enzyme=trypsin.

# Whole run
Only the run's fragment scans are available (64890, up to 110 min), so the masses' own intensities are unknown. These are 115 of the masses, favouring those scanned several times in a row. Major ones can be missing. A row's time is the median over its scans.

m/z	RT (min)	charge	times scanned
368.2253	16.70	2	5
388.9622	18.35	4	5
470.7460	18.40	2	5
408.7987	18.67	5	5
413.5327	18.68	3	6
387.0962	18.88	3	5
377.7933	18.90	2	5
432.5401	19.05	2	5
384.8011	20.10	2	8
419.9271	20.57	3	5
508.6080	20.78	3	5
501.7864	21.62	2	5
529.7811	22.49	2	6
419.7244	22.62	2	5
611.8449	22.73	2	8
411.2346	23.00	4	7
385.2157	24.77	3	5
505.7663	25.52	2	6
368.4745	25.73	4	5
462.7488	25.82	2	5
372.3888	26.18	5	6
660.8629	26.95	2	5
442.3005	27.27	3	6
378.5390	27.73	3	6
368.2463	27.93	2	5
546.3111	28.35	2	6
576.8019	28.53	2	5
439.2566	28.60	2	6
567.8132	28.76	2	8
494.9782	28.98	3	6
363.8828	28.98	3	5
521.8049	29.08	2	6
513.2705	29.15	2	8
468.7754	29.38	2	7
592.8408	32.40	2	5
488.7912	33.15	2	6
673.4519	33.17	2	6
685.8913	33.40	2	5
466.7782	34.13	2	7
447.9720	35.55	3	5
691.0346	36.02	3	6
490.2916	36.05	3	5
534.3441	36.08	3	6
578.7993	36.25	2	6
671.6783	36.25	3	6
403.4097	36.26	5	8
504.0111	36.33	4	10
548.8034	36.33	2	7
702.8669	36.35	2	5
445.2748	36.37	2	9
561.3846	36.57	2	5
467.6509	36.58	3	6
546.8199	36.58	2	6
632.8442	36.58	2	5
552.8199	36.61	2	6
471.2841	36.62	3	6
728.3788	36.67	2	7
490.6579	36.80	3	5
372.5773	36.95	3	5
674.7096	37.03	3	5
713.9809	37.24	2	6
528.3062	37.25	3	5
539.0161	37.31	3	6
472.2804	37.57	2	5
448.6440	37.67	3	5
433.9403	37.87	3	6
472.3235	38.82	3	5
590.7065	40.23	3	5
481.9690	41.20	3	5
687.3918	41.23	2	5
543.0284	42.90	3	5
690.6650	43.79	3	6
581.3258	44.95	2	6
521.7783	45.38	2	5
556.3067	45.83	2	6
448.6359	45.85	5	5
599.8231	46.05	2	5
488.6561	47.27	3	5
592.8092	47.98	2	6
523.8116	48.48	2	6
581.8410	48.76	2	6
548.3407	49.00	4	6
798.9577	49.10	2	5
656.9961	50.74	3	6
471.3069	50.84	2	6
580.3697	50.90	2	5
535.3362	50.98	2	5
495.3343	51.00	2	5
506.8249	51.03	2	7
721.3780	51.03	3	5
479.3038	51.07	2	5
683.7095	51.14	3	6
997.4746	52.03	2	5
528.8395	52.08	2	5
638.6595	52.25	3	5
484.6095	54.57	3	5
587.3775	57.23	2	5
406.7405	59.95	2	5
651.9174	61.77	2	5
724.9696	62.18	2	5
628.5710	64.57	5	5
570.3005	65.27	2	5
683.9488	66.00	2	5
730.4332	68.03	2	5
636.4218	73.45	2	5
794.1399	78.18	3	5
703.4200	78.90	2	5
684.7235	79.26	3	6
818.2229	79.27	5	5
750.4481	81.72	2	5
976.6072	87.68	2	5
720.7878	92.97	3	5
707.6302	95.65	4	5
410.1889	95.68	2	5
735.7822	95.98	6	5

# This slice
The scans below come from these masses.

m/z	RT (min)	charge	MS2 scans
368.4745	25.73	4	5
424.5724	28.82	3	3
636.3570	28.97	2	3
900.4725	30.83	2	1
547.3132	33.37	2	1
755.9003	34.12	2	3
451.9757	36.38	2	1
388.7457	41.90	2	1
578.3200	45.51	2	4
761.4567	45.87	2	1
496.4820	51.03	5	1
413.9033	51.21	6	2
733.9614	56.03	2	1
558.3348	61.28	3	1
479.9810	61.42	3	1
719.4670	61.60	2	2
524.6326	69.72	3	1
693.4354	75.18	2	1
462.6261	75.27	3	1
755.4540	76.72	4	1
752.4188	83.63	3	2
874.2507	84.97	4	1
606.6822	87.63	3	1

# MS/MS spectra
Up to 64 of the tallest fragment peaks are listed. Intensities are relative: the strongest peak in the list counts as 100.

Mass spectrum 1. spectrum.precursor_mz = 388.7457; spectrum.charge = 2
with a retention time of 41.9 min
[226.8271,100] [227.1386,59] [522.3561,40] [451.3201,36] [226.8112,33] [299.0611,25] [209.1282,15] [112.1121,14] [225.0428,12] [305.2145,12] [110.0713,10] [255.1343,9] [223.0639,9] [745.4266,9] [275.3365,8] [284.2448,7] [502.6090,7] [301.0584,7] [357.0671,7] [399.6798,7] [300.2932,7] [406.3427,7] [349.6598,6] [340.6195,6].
Matched peaks: none
Assignment: unassigned

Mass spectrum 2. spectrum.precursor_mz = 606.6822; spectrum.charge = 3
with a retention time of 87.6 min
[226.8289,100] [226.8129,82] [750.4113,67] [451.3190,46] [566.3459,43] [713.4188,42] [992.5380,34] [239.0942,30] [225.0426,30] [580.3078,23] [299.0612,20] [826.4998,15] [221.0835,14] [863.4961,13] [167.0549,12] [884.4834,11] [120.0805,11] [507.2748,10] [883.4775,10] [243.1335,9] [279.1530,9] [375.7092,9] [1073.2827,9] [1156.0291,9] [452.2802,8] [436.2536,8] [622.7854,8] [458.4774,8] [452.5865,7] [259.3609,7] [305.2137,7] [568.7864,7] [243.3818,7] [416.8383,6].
Matched peaks: y1 at 451.3190; y2 at 566.3459; y3 at 713.4188; y4 at 826.4998; b1 at 436.2536; b3 at 580.3078; b5 at 750.4113; b6 at 863.4961; b7 at 992.5380; int(LE) at 243.1335; immonium F at 120.0805; whole tag at 305.2137
Assignment: [TMTpro]-MGSIGLEIFDK[TMTpro] (prob. 0.99)

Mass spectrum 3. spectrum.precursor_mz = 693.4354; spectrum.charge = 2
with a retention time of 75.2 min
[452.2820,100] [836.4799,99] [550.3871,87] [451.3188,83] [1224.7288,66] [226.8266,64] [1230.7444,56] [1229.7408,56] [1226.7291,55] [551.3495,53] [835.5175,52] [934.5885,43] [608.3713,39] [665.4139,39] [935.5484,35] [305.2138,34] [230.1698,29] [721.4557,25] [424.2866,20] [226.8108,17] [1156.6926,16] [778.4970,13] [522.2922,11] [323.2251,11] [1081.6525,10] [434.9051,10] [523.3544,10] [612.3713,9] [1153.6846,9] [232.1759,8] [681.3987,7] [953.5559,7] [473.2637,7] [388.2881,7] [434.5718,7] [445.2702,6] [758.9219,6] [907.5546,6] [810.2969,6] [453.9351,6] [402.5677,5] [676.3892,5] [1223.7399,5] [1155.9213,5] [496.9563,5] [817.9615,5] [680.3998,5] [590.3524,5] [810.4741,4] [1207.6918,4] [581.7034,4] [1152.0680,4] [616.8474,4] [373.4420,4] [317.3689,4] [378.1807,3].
Matched peaks: y1 at 451.3188; y2 at 550.3871; y3 at 665.4139; y4 at 778.4970; y5 at 835.5175; y6 at 934.5885; b1 at 452.2820; b2 at 551.3495; b3 at 608.3713; b4 at 721.4557; b5 at 836.4799; b6 at 935.5484; a1 at 424.2866; a2 at 523.3544; a6 at 907.5546; whole tag at 305.2138
Assignment: [TMTpro]-FVGLDVK[TMTpro] (prob. 0.99)

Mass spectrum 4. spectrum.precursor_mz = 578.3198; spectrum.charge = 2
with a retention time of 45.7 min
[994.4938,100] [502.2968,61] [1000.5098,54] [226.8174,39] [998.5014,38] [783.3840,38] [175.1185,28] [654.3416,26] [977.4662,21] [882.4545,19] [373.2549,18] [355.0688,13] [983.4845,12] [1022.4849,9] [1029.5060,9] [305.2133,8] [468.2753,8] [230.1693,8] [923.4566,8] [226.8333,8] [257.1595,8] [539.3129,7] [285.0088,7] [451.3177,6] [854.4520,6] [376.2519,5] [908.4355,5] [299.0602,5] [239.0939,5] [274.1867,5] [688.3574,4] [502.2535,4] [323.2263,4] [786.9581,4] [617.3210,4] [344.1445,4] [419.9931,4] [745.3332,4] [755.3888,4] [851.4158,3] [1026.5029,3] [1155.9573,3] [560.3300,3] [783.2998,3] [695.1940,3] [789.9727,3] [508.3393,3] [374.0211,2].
Matched peaks: y1 at 175.1185; y2 at 274.1867; y3 at 373.2549; y4 at 502.2968; y5 at 617.3210; y6 at 688.3574; b1 at 468.2753; b2 at 539.3129; b3 at 654.3416; b4 at 783.3840; b5 at 882.4545; y2-NH3 at 257.1595; a4 at 755.3888; a5 at 854.4520; int(DEV) at 344.1445; whole tag at 305.2133
Assignment: [TMTpro]-YADEVVR (prob. 0.99)

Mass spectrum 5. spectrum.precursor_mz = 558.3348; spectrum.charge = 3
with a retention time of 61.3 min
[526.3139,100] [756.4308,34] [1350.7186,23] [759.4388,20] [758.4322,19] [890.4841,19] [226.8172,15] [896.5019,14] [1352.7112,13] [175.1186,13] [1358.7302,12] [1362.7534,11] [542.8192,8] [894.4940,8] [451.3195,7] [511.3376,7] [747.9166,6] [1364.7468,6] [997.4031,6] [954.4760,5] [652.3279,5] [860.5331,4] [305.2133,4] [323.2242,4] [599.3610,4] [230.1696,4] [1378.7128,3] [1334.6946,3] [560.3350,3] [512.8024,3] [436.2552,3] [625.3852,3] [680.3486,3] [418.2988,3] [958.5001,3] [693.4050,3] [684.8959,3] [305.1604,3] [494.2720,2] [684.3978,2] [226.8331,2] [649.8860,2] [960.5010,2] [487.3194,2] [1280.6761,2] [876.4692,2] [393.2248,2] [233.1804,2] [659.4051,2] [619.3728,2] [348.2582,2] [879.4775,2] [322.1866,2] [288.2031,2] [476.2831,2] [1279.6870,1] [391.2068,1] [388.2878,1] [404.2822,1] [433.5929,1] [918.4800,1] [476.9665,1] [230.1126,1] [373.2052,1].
Matched peaks: y1 at 175.1186; y2 at 288.2031; y4 at 476.2831; y6++ at 511.3376; y8++ at 619.3728; b1 at 436.2552; b3 at 652.3279; b4++ at 542.8192; b5++ at 599.3610; b6++ at 649.8860; b7++ at 693.4050; y7-NH3++ at 560.3350; b7-H2O++ at 684.3978; whole tag at 305.2133; b7-H2O++ M+1 at 684.8959
Assignment: [TMTpro]-MTDK[TMTpro]LTSLR (prob. 0.90)

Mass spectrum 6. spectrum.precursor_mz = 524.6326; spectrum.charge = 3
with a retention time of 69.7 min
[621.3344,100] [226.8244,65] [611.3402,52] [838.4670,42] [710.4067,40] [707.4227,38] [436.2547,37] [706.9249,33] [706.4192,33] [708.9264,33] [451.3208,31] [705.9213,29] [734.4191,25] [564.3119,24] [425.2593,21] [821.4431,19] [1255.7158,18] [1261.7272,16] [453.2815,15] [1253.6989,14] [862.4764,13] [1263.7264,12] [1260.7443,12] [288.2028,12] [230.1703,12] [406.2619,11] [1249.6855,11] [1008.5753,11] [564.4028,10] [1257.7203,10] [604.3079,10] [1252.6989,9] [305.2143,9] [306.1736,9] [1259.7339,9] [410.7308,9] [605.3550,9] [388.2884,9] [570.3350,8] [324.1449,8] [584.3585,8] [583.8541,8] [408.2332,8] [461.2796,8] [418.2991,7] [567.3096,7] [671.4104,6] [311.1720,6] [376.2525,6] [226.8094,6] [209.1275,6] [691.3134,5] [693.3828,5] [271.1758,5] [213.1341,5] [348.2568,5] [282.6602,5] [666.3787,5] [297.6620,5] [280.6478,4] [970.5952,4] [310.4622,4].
Matched peaks: y2 at 288.2028; y3 at 425.2593; y3++ at 213.1341; y4 at 611.3402; y4++ at 306.1736; y5 at 710.4067; y6 at 838.4670; y8 at 1008.5753; b1 at 436.2547; b2 at 564.3119; b3 at 621.3344; b4 at 734.4191; b5 at 862.4764; y2-NH3 at 271.1758; y3-NH3 at 408.2332; y4-NH3++ at 297.6620; y5-NH3 at 693.3828; y6-NH3 at 821.4431; b3-NH3 at 604.3079; a4 at 706.4192; int(WH) at 324.1449; whole tag at 305.2143
Assignment: [TMTpro]-MQGIQVWHLR (prob. 0.99)

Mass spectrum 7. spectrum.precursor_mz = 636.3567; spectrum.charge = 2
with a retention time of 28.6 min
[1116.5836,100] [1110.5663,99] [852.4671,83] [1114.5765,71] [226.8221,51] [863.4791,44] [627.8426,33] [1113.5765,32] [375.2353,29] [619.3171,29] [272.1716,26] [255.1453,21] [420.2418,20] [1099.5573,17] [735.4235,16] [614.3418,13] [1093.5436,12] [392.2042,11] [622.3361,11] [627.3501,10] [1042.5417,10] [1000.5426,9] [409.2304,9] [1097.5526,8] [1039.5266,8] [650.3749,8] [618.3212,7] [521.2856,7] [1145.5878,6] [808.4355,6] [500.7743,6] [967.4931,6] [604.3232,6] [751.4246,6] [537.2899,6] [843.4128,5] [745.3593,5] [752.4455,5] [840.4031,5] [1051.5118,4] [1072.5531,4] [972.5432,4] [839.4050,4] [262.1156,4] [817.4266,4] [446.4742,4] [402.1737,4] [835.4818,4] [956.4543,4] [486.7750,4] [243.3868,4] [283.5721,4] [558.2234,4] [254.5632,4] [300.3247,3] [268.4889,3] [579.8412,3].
Matched peaks: y2 at 272.1716; y3 at 409.2304; y4 at 537.2899; y5 at 650.3749; y6 at 751.4246; y7 at 852.4671; b1 at 420.2418; b2 at 521.2856; b3 at 622.3361; b4 at 735.4235; b5 at 863.4791; b6 at 1000.5426; b6++ at 500.7743; y2-NH3 at 255.1453; y3-NH3 at 392.2042; b3-H2O at 604.3232; a5 at 835.4818; a6 at 972.5432; precursor-H2O++ at 627.3501; precursor-NH3++ at 627.8426
Assignment: [TMTpro]-DTTLQHPR (prob. 0.99)

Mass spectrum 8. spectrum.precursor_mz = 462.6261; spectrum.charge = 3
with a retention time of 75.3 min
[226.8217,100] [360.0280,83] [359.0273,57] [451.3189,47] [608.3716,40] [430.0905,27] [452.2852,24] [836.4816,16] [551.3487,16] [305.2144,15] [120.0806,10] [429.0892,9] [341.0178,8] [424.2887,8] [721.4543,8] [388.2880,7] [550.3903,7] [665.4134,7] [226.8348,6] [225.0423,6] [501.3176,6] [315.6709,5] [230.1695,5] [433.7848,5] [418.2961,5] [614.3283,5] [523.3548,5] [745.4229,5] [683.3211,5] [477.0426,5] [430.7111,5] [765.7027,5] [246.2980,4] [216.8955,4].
Same neutral mass as scan 3, at another charge and at about the same time. Recurring here: that scan's b1, b2, b3, b4, b5, y1, y2 and y3.
Matched peaks: y1 at 451.3189; y2 at 550.3903; y3 at 665.4134; b1 at 452.2852; b2 at 551.3487; b3 at 608.3716; b4 at 721.4543; b5 at 836.4816; a1 at 424.2887; a2 at 523.3548; immonium F at 120.0806; whole tag at 305.2144
Assignment: [TMTpro]-FVGLDVK[TMTpro] (prob. 0.99)

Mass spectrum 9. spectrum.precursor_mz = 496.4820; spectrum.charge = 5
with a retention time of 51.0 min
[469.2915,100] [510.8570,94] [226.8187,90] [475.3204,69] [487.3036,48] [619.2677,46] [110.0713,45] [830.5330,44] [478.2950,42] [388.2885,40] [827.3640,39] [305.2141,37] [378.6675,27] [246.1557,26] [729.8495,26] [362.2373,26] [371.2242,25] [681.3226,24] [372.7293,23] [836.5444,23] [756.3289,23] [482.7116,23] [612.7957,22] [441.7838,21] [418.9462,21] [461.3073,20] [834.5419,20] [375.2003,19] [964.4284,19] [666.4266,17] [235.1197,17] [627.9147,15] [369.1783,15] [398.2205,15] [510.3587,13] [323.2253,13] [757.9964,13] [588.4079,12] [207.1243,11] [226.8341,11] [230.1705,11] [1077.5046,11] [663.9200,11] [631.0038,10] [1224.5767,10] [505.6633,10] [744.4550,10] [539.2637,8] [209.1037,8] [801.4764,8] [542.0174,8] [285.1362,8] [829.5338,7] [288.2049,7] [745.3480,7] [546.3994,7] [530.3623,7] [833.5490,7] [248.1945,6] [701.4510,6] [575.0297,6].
Matched peaks: y2 at 246.1557; y3 at 375.2003; y5 at 619.2677; y6 at 756.3289; y6++ at 378.6675; y7 at 827.3640; y8 at 964.4284; y8++ at 482.7116; y9 at 1077.5046; y9++ at 539.2637; y10 at 1224.5767; y10++ at 612.7957; y11++ at 681.3226; y12++ at 729.8495; y13+++ at 631.0038; b1 at 362.2373; b2 at 475.3204; b3 at 588.4079; b4++ at 510.8570; b6++ at 627.9147; b6+++ at 418.9462; b7++ at 701.4510; b8++ at 757.9964; b8+++ at 505.6633; b10+++ at 575.0297; int(PH-CO) at 207.1243; int(HA) at 209.1037; int(PH) at 235.1197; int(HF) at 285.1362; int(HFL) at 398.2205; int(K[TMTpro]P) at 530.3623; int(IK[TMTpro]) at 546.3994; immonium H at 110.0713; whole tag at 305.2141
Assignment: [TMTpro]-GIIK[TMTpro]PHFLHAHEDEAR (prob. 0.99)

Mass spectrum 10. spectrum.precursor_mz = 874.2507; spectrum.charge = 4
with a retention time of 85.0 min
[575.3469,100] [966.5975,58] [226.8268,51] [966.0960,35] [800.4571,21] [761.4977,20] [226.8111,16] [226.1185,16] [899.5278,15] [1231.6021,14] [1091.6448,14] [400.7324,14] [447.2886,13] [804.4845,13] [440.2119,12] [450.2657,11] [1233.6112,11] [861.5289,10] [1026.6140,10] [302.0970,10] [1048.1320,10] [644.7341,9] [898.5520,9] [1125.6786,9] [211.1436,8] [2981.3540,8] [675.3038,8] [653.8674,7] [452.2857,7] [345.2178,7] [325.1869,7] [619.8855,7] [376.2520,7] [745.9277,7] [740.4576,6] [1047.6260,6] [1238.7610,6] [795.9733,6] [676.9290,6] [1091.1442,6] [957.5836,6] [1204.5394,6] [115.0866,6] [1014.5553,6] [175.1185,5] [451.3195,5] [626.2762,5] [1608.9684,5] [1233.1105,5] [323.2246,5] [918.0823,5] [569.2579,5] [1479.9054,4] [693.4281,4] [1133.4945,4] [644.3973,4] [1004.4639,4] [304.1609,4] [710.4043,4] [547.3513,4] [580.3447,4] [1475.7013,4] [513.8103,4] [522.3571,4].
Matched peaks: y1 at 175.1185; y4 at 761.4977; y5 at 898.5520; y6 at 1026.6140; y6++ at 513.8103; y7 at 1125.6786; y8 at 1238.7610; y8++ at 619.8855; y10 at 1479.9054; y10++ at 740.4576; y11++ at 804.4845; y14++ at 966.0960; y14+++ at 644.3973; y15++ at 1047.6260; y16++ at 1091.1442; b1 at 376.2520; b2 at 447.2886; b3 at 575.3469; b5 at 800.4571; b6 at 899.5278; b7 at 1014.5553; y11-NH3++ at 795.9733; y14-NH3++ at 957.5836; a3 at 547.3513; int(PL) at 211.1436; int(QP) at 226.1185; int(DEG) at 302.0970; int(PQV) at 325.1869; int(PQVD) at 440.2119; int(PLLQ) at 452.2857; int(PQVDE) at 569.2579; int(PLLQQ) at 580.3447; int(PQVDEG) at 626.2762; int(PLLQQL) at 693.4281; y14+++ M+1 at 644.7341; y14++ M+1 at 966.5975; y15++ M+1 at 1048.1320; y16++ M+1 at 1091.6448
Assignment: [TMTpro]-AAQPQVDEGLSYPLLQQLLVQHPGK[TMTpro]R (prob. 0.99)

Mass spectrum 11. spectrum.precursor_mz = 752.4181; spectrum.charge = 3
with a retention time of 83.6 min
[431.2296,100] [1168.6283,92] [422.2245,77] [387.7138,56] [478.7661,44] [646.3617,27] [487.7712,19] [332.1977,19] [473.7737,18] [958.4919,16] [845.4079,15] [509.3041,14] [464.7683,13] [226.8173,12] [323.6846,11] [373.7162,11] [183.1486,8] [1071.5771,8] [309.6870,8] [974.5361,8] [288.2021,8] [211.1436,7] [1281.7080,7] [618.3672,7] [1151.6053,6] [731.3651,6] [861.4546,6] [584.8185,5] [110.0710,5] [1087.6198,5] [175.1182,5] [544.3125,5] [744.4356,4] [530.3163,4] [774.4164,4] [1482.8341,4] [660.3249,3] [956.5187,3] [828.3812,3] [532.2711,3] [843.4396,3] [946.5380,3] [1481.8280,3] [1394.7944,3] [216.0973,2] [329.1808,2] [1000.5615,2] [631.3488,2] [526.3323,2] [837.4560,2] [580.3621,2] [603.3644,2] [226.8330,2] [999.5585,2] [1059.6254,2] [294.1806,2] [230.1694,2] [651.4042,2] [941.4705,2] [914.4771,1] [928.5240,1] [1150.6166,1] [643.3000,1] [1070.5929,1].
Matched peaks: y1 at 175.1182; y2 at 288.2021; y4 at 532.2711; y5 at 660.3249; y6 at 731.3651; y7 at 845.4079; y8 at 958.4919; y9 at 1071.5771; y10 at 1168.6283; y10++ at 584.8185; y11 at 1281.7080; y12 at 1394.7944; y13 at 1481.8280; b2 at 509.3041; b3 at 646.3617; b3++ at 323.6846; b4 at 774.4164; b4++ at 387.7138; b5 at 861.4546; b5++ at 431.2296; b6 at 974.5361; b6++ at 487.7712; b7 at 1087.6198; b7++ at 544.3125; y5-NH3 at 643.3000; y7-NH3 at 828.3812; y8-NH3 at 941.4705; y10-H2O at 1150.6166; y10-NH3 at 1151.6053; b5-H2O at 843.4396; b5-H2O++ at 422.2245; b6-H2O at 956.5187; b6-H2O++ at 478.7661; b7-NH3 at 1070.5929; a3 at 618.3672; a6 at 946.5380; a7 at 1059.6254; int(IP-CO) at 183.1486; int(IP) at 211.1436; int(QS) at 216.0973; int(QSL) at 329.1808; immonium H at 110.0710; y13 M+1 at 1482.8341
Assignment: [TMTpro]-FGHQSLIPLLNAQDELR (prob. 0.50); or [TMTpro]-FGHQSIIPLLNAQDELR (prob. 0.50)
Mass alone cannot separate the I and L versions.

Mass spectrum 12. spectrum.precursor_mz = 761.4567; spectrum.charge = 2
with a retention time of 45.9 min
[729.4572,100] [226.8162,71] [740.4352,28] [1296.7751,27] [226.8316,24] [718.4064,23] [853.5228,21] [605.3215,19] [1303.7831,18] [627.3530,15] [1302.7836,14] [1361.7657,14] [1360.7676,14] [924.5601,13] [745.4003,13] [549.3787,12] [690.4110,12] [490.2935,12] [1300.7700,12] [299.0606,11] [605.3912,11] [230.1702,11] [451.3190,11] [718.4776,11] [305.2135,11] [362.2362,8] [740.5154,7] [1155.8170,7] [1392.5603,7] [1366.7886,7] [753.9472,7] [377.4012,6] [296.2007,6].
Matched peaks: y1 at 451.3190; b1 at 362.2362; b2 at 490.2935; b3 at 627.3530; b4 at 740.4352; b5 at 853.5228; b6 at 924.5601; y3-CH4SO at 605.3912; y4-CH4SO at 718.4776; precursor-CH4SO++ at 729.4572; whole tag at 305.2135
Assignment: [TMTpro]-GQHLLAM[Oxidation]K[TMTpro] (prob. 0.99)

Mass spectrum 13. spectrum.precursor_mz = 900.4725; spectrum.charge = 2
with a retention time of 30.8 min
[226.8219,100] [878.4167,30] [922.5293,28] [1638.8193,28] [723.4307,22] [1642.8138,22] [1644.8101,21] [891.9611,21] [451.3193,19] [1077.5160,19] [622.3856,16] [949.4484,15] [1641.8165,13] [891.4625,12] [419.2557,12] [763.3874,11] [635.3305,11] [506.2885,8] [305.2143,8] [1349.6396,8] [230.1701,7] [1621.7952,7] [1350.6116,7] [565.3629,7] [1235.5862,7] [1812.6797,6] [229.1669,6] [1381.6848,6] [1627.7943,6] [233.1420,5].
Matched peaks: y1 at 451.3193; y2 at 565.3629; y3 at 622.3856; y4 at 723.4307; y6 at 922.5293; y11 at 1381.6848; b1 at 419.2557; b2 at 506.2885; b3 at 635.3305; b5 at 763.3874; b6 at 878.4167; b7 at 949.4484; b8 at 1077.5160; b10 at 1235.5862; b11 at 1349.6396; precursor-H2O++ at 891.4625; precursor-NH3++ at 891.9611; whole tag at 305.2143
Assignment: [TMTpro]-NSEGADAQTGNK[TMTpro] (prob. 0.99)

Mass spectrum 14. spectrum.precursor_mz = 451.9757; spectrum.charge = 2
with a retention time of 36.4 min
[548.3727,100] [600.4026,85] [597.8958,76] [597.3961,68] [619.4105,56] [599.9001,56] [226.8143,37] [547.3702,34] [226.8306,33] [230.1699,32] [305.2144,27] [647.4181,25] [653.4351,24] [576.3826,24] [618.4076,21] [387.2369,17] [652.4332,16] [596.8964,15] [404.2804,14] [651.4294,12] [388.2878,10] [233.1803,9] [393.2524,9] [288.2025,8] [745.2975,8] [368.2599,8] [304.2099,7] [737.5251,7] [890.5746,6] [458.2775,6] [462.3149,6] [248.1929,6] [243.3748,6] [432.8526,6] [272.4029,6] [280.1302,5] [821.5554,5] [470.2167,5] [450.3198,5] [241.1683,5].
Matched peaks: none
Assignment: unassigned

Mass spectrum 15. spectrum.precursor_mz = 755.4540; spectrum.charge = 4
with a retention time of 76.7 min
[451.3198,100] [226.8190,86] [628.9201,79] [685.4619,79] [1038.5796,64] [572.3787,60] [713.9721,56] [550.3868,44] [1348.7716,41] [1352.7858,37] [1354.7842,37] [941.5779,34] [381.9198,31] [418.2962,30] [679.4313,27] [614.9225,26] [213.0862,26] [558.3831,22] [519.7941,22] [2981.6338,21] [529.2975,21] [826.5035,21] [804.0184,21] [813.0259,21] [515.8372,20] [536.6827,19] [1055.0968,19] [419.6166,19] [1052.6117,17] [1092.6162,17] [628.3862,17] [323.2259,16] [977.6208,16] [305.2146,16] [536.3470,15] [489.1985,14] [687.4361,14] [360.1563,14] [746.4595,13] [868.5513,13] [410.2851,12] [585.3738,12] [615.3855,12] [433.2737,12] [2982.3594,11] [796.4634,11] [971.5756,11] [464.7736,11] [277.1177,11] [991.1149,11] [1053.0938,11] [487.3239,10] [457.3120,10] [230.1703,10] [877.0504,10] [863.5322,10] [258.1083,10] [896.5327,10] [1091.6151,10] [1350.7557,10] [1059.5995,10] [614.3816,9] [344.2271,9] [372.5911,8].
Matched peaks: y1 at 451.3198; y2 at 550.3868; y3 at 679.4313; y4 at 826.5035; y6 at 1038.5796; y6++ at 519.7941; b3++ at 487.3239; b4++ at 515.8372; b4+++ at 344.2271; b5++ at 572.3787; b5+++ at 381.9198; b6++ at 628.9201; b6+++ at 419.6166; b7++ at 685.4619; b7+++ at 457.3120; b8++ at 713.9721; b10++ at 813.0259; b11++ at 877.0504; b12++ at 941.5779; b13++ at 991.1149; b2-NH3++ at 410.2851; b10-H2O++ at 804.0184; int(PD) at 213.0862; int(QE) at 258.1083; int(FE) at 277.1177; int(PDF) at 360.1563; int(PDFE) at 489.1985; whole tag at 305.2146
Assignment: [TMTpro]-K[TMTpro]VHGLILGPTQEVPDFEVK[TMTpro] (prob. 0.99)

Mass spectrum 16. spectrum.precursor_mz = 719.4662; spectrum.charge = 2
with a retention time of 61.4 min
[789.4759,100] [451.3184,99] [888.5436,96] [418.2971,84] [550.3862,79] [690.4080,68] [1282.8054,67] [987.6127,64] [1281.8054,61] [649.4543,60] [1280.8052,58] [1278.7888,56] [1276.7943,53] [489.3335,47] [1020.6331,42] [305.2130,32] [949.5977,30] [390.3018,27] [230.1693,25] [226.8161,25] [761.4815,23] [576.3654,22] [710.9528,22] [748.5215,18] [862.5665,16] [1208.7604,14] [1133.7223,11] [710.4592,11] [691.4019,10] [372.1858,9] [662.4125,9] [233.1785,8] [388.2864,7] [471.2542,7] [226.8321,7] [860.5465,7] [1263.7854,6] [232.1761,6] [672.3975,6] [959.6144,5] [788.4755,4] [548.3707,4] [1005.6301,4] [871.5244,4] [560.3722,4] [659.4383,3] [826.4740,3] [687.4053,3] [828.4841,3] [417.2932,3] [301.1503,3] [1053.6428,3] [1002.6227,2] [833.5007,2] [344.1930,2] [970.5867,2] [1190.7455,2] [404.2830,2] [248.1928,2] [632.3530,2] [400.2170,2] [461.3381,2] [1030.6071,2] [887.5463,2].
Matched peaks: y1 at 451.3184; y2 at 550.3862; y3 at 649.4543; y4 at 748.5215; y5 at 862.5665; y6 at 949.5977; y7 at 1020.6331; b1 at 418.2971; b2 at 489.3335; b3 at 576.3654; b4 at 690.4080; b5 at 789.4759; b6 at 888.5436; b7 at 987.6127; y7-H2O at 1002.6227; b4-H2O at 672.3975; b6-NH3 at 871.5244; b7-NH3 at 970.5867; a1 at 390.3018; a2 at 461.3381; a3 at 548.3707; a4 at 662.4125; a5 at 761.4815; a6 at 860.5465; a7 at 959.6144; precursor-H2O++ at 710.4592; precursor-NH3++ at 710.9528; int(SNV) at 301.1503; int(ASNV) at 372.1858; int(SNVV) at 400.2170; whole tag at 305.2130
Assignment: [TMTpro]-LASNVVVK[TMTpro] (prob. 0.99)

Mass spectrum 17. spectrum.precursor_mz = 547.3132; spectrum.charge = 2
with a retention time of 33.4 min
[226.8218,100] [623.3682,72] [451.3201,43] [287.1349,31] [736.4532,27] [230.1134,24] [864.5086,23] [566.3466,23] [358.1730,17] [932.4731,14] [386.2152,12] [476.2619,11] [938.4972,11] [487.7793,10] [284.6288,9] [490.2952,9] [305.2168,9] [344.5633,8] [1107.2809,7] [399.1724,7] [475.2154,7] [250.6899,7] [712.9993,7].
Matched peaks: y1 at 451.3201; y2 at 566.3466; y3 at 623.3682; y4 at 736.4532; y6 at 864.5086; b2 at 230.1134; b3 at 287.1349; b4 at 358.1730; y7-H2O++ at 487.7793; whole tag at 305.2168
Assignment: TQGALGDK[TMTpro] (prob. 0.99)

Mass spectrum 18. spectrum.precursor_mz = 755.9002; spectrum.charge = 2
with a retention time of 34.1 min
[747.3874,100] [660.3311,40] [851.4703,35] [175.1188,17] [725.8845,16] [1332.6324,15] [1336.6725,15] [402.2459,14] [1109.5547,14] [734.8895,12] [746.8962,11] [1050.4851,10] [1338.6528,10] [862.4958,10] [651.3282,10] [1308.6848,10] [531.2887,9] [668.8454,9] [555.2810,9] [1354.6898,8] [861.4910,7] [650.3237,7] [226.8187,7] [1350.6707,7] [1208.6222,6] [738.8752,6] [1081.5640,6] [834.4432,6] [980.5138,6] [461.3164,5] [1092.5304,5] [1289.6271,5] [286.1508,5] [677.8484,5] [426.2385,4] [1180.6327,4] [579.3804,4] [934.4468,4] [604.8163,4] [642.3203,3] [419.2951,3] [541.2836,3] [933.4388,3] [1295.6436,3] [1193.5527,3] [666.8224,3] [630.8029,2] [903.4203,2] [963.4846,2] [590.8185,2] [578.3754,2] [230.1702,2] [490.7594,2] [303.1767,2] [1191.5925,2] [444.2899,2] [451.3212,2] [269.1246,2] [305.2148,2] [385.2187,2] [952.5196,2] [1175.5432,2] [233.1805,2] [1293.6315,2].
Matched peaks: y1 at 175.1188; y2 at 303.1767; y3 at 402.2459; y4 at 531.2887; y5 at 660.3311; y7 at 903.4203; y8 at 1050.4851; b1 at 461.3164; b4 at 851.4703; b4++ at 426.2385; b5 at 980.5138; b5++ at 490.7594; b6 at 1109.5547; b6++ at 555.2810; b7 at 1208.6222; b7++ at 604.8163; b8 at 1336.6725; b8++ at 668.8454; y2-NH3 at 286.1508; y3-NH3 at 385.2187; y5-H2O at 642.3203; b4-NH3 at 834.4432; b5-NH3 at 963.4846; b6-NH3 at 1092.5304; b7-NH3 at 1191.5925; a5 at 952.5196; a6 at 1081.5640; a7 at 1180.6327; a8 at 1308.6848; precursor-H2O++ at 746.8962; precursor-NH3++ at 747.3874; whole tag at 305.2148
Assignment: [TMTpro]-RFQDEEVQR (prob. 0.99)

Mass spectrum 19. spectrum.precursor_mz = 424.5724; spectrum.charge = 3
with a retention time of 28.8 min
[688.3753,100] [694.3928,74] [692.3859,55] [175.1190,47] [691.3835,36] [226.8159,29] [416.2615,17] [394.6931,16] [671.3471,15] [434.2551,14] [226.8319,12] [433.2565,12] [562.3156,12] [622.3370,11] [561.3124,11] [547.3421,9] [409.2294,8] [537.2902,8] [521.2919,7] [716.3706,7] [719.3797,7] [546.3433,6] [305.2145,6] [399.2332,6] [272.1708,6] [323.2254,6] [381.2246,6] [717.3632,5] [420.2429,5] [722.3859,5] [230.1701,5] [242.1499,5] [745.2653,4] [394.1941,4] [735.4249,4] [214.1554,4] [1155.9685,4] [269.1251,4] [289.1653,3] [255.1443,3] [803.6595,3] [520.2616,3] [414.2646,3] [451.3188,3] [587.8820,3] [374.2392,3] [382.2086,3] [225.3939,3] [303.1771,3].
The same neutral mass as scan 7, at another charge and at about the same time. The peaks in common include that scan's b1, b2, b3, b4, y2, y3 and y4.
Matched peaks: y1 at 175.1190; y2 at 272.1708; y3 at 409.2294; y4 at 537.2902; b1 at 420.2429; b2 at 521.2919; b3 at 622.3370; b4 at 735.4249; y2-NH3 at 255.1443; y4-NH3 at 520.2616; whole tag at 305.2145
Assignment: [TMTpro]-DTTLQHPR (prob. 0.99)

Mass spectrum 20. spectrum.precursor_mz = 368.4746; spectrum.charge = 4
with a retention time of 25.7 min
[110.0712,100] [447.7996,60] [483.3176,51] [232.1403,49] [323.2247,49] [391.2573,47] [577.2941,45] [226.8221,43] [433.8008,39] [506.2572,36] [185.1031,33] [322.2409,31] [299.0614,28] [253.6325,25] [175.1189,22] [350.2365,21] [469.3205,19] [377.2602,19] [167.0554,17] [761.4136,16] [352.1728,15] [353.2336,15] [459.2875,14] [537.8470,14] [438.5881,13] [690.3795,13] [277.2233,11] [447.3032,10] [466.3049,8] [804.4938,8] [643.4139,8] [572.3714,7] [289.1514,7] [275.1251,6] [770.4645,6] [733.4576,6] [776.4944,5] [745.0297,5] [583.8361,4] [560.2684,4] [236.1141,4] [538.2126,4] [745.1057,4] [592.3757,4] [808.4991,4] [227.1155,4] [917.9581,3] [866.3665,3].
Matched peaks: y1 at 175.1189; y4 at 506.2572; y4++ at 253.6325; b3++ at 483.3176
Assignment: [TMTpro]-K[TMTpro]LDETTR (prob. 0.65)

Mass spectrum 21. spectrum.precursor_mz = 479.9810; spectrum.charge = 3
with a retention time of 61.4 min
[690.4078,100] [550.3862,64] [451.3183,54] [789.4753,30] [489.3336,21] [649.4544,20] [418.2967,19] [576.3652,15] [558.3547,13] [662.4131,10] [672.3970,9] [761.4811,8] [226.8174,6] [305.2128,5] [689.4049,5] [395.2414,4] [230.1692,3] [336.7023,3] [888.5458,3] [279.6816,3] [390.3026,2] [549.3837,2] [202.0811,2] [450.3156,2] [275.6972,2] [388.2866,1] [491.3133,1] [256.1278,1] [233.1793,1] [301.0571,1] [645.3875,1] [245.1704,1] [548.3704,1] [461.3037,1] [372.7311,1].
Same neutral mass as scan 16, in a different charge state and at about the same time. Recurring here: that scan's b2, b3, b4, b5, b6, y1, y2 and y3.
Matched peaks: y1 at 451.3183; y2 at 550.3862; y2++ at 275.6972; y3 at 649.4544; b1 at 418.2967; b2 at 489.3336; b3 at 576.3652; b4 at 690.4078; b5 at 789.4753; b6 at 888.5458; b3-H2O at 558.3547; b4-H2O at 672.3970; a1 at 390.3026; a3 at 548.3704; a4 at 662.4131; a5 at 761.4811; int(SN) at 202.0811; whole tag at 305.2128
Assignment: [TMTpro]-LASNVVVK[TMTpro] (prob. 0.99)

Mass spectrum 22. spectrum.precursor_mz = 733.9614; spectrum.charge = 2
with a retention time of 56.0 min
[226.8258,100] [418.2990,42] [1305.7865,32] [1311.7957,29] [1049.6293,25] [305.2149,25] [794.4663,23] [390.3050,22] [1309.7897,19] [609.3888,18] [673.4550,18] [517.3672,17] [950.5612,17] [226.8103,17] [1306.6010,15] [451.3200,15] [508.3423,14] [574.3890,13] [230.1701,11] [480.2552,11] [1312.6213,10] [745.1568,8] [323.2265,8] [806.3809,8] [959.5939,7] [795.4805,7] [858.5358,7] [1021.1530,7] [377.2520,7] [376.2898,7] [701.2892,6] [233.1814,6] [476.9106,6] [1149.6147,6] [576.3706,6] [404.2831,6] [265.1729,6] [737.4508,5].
Matched peaks: y1 at 451.3200; y2 at 508.3423; y3 at 609.3888; y4 at 737.4508; y5 at 794.4663; y7 at 950.5612; y8 at 1049.6293; b1 at 418.2990; b2 at 517.3672; b3 at 574.3890; b4 at 673.4550; b6 at 858.5358; b7 at 959.5939; a1 at 390.3050; whole tag at 305.2149
Assignment: [TMTpro]-IVGVGQTGK[TMTpro] (prob. 0.99)

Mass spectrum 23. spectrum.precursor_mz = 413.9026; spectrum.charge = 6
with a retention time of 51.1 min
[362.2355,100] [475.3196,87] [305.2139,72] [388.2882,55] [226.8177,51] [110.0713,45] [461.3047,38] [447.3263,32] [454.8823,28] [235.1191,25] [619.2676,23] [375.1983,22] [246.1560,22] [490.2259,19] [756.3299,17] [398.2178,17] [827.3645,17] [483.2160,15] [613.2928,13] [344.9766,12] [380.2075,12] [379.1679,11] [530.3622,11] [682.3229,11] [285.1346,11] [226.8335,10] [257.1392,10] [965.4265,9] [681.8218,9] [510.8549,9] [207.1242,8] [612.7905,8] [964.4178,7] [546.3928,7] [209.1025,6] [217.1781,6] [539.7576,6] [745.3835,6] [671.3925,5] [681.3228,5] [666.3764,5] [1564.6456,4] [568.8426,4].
Same neutral mass as scan 9, at another charge and at about the same time. Recurring here: that scan's y2, y3, y5, y6, y7, y8, y10++ and y11++.
Matched peaks: y2 at 246.1560; y3 at 375.1983; y4 at 490.2259; y5 at 619.2676; y6 at 756.3299; y7 at 827.3645; y8 at 964.4178; y10++ at 612.7905; y11++ at 681.3228; b1 at 362.2355; b2 at 475.3196; b4++ at 510.8549; a2 at 447.3263; int(PH-CO) at 207.1242; int(HA) at 209.1025; int(PH) at 235.1191; int(HF-CO) at 257.1392; int(HF) at 285.1346; int(HFL) at 398.2178; int(K[TMTpro]P) at 530.3622; int(IK[TMTpro]) at 546.3928; immonium H at 110.0713; whole tag at 305.2139
Assignment: [TMTpro]-GIIK[TMTpro]PHFLHAHEDEAR (prob. 0.99)

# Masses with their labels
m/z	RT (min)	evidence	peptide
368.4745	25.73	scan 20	[TMTpro]-K[TMTpro]LDETTR (uncertain)
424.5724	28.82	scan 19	[TMTpro]-DTTLQHPR
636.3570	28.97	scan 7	[TMTpro]-DTTLQHPR
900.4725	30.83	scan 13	[TMTpro]-NSEGADAQTGNK[TMTpro]
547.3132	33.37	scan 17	TQGALGDK[TMTpro]
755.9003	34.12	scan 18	[TMTpro]-RFQDEEVQR
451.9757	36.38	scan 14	unassigned
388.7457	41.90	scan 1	unassigned
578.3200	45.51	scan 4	[TMTpro]-YADEVVR
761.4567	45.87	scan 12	[TMTpro]-GQHLLAM[Oxidation]K[TMTpro]
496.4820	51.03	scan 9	[TMTpro]-GIIK[TMTpro]PHFLHAHEDEAR
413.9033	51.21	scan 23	[TMTpro]-GIIK[TMTpro]PHFLHAHEDEAR
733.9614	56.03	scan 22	[TMTpro]-IVGVGQTGK[TMTpro]
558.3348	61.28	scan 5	[TMTpro]-MTDK[TMTpro]LTSLR
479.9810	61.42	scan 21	[TMTpro]-LASNVVVK[TMTpro]
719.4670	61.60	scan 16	[TMTpro]-LASNVVVK[TMTpro]
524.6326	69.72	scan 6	[TMTpro]-MQGIQVWHLR
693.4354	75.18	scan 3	[TMTpro]-FVGLDVK[TMTpro]
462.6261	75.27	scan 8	[TMTpro]-FVGLDVK[TMTpro]
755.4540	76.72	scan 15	[TMTpro]-K[TMTpro]VHGLILGPTQEVPDFEVK[TMTpro]
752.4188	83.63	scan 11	[TMTpro]-FGHQSLIPLLNAQDELR (I or L uncertain)
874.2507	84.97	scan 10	[TMTpro]-AAQPQVDEGLSYPLLQQLLVQHPGK[TMTpro]R
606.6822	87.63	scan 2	[TMTpro]-MGSIGLEIFDK[TMTpro]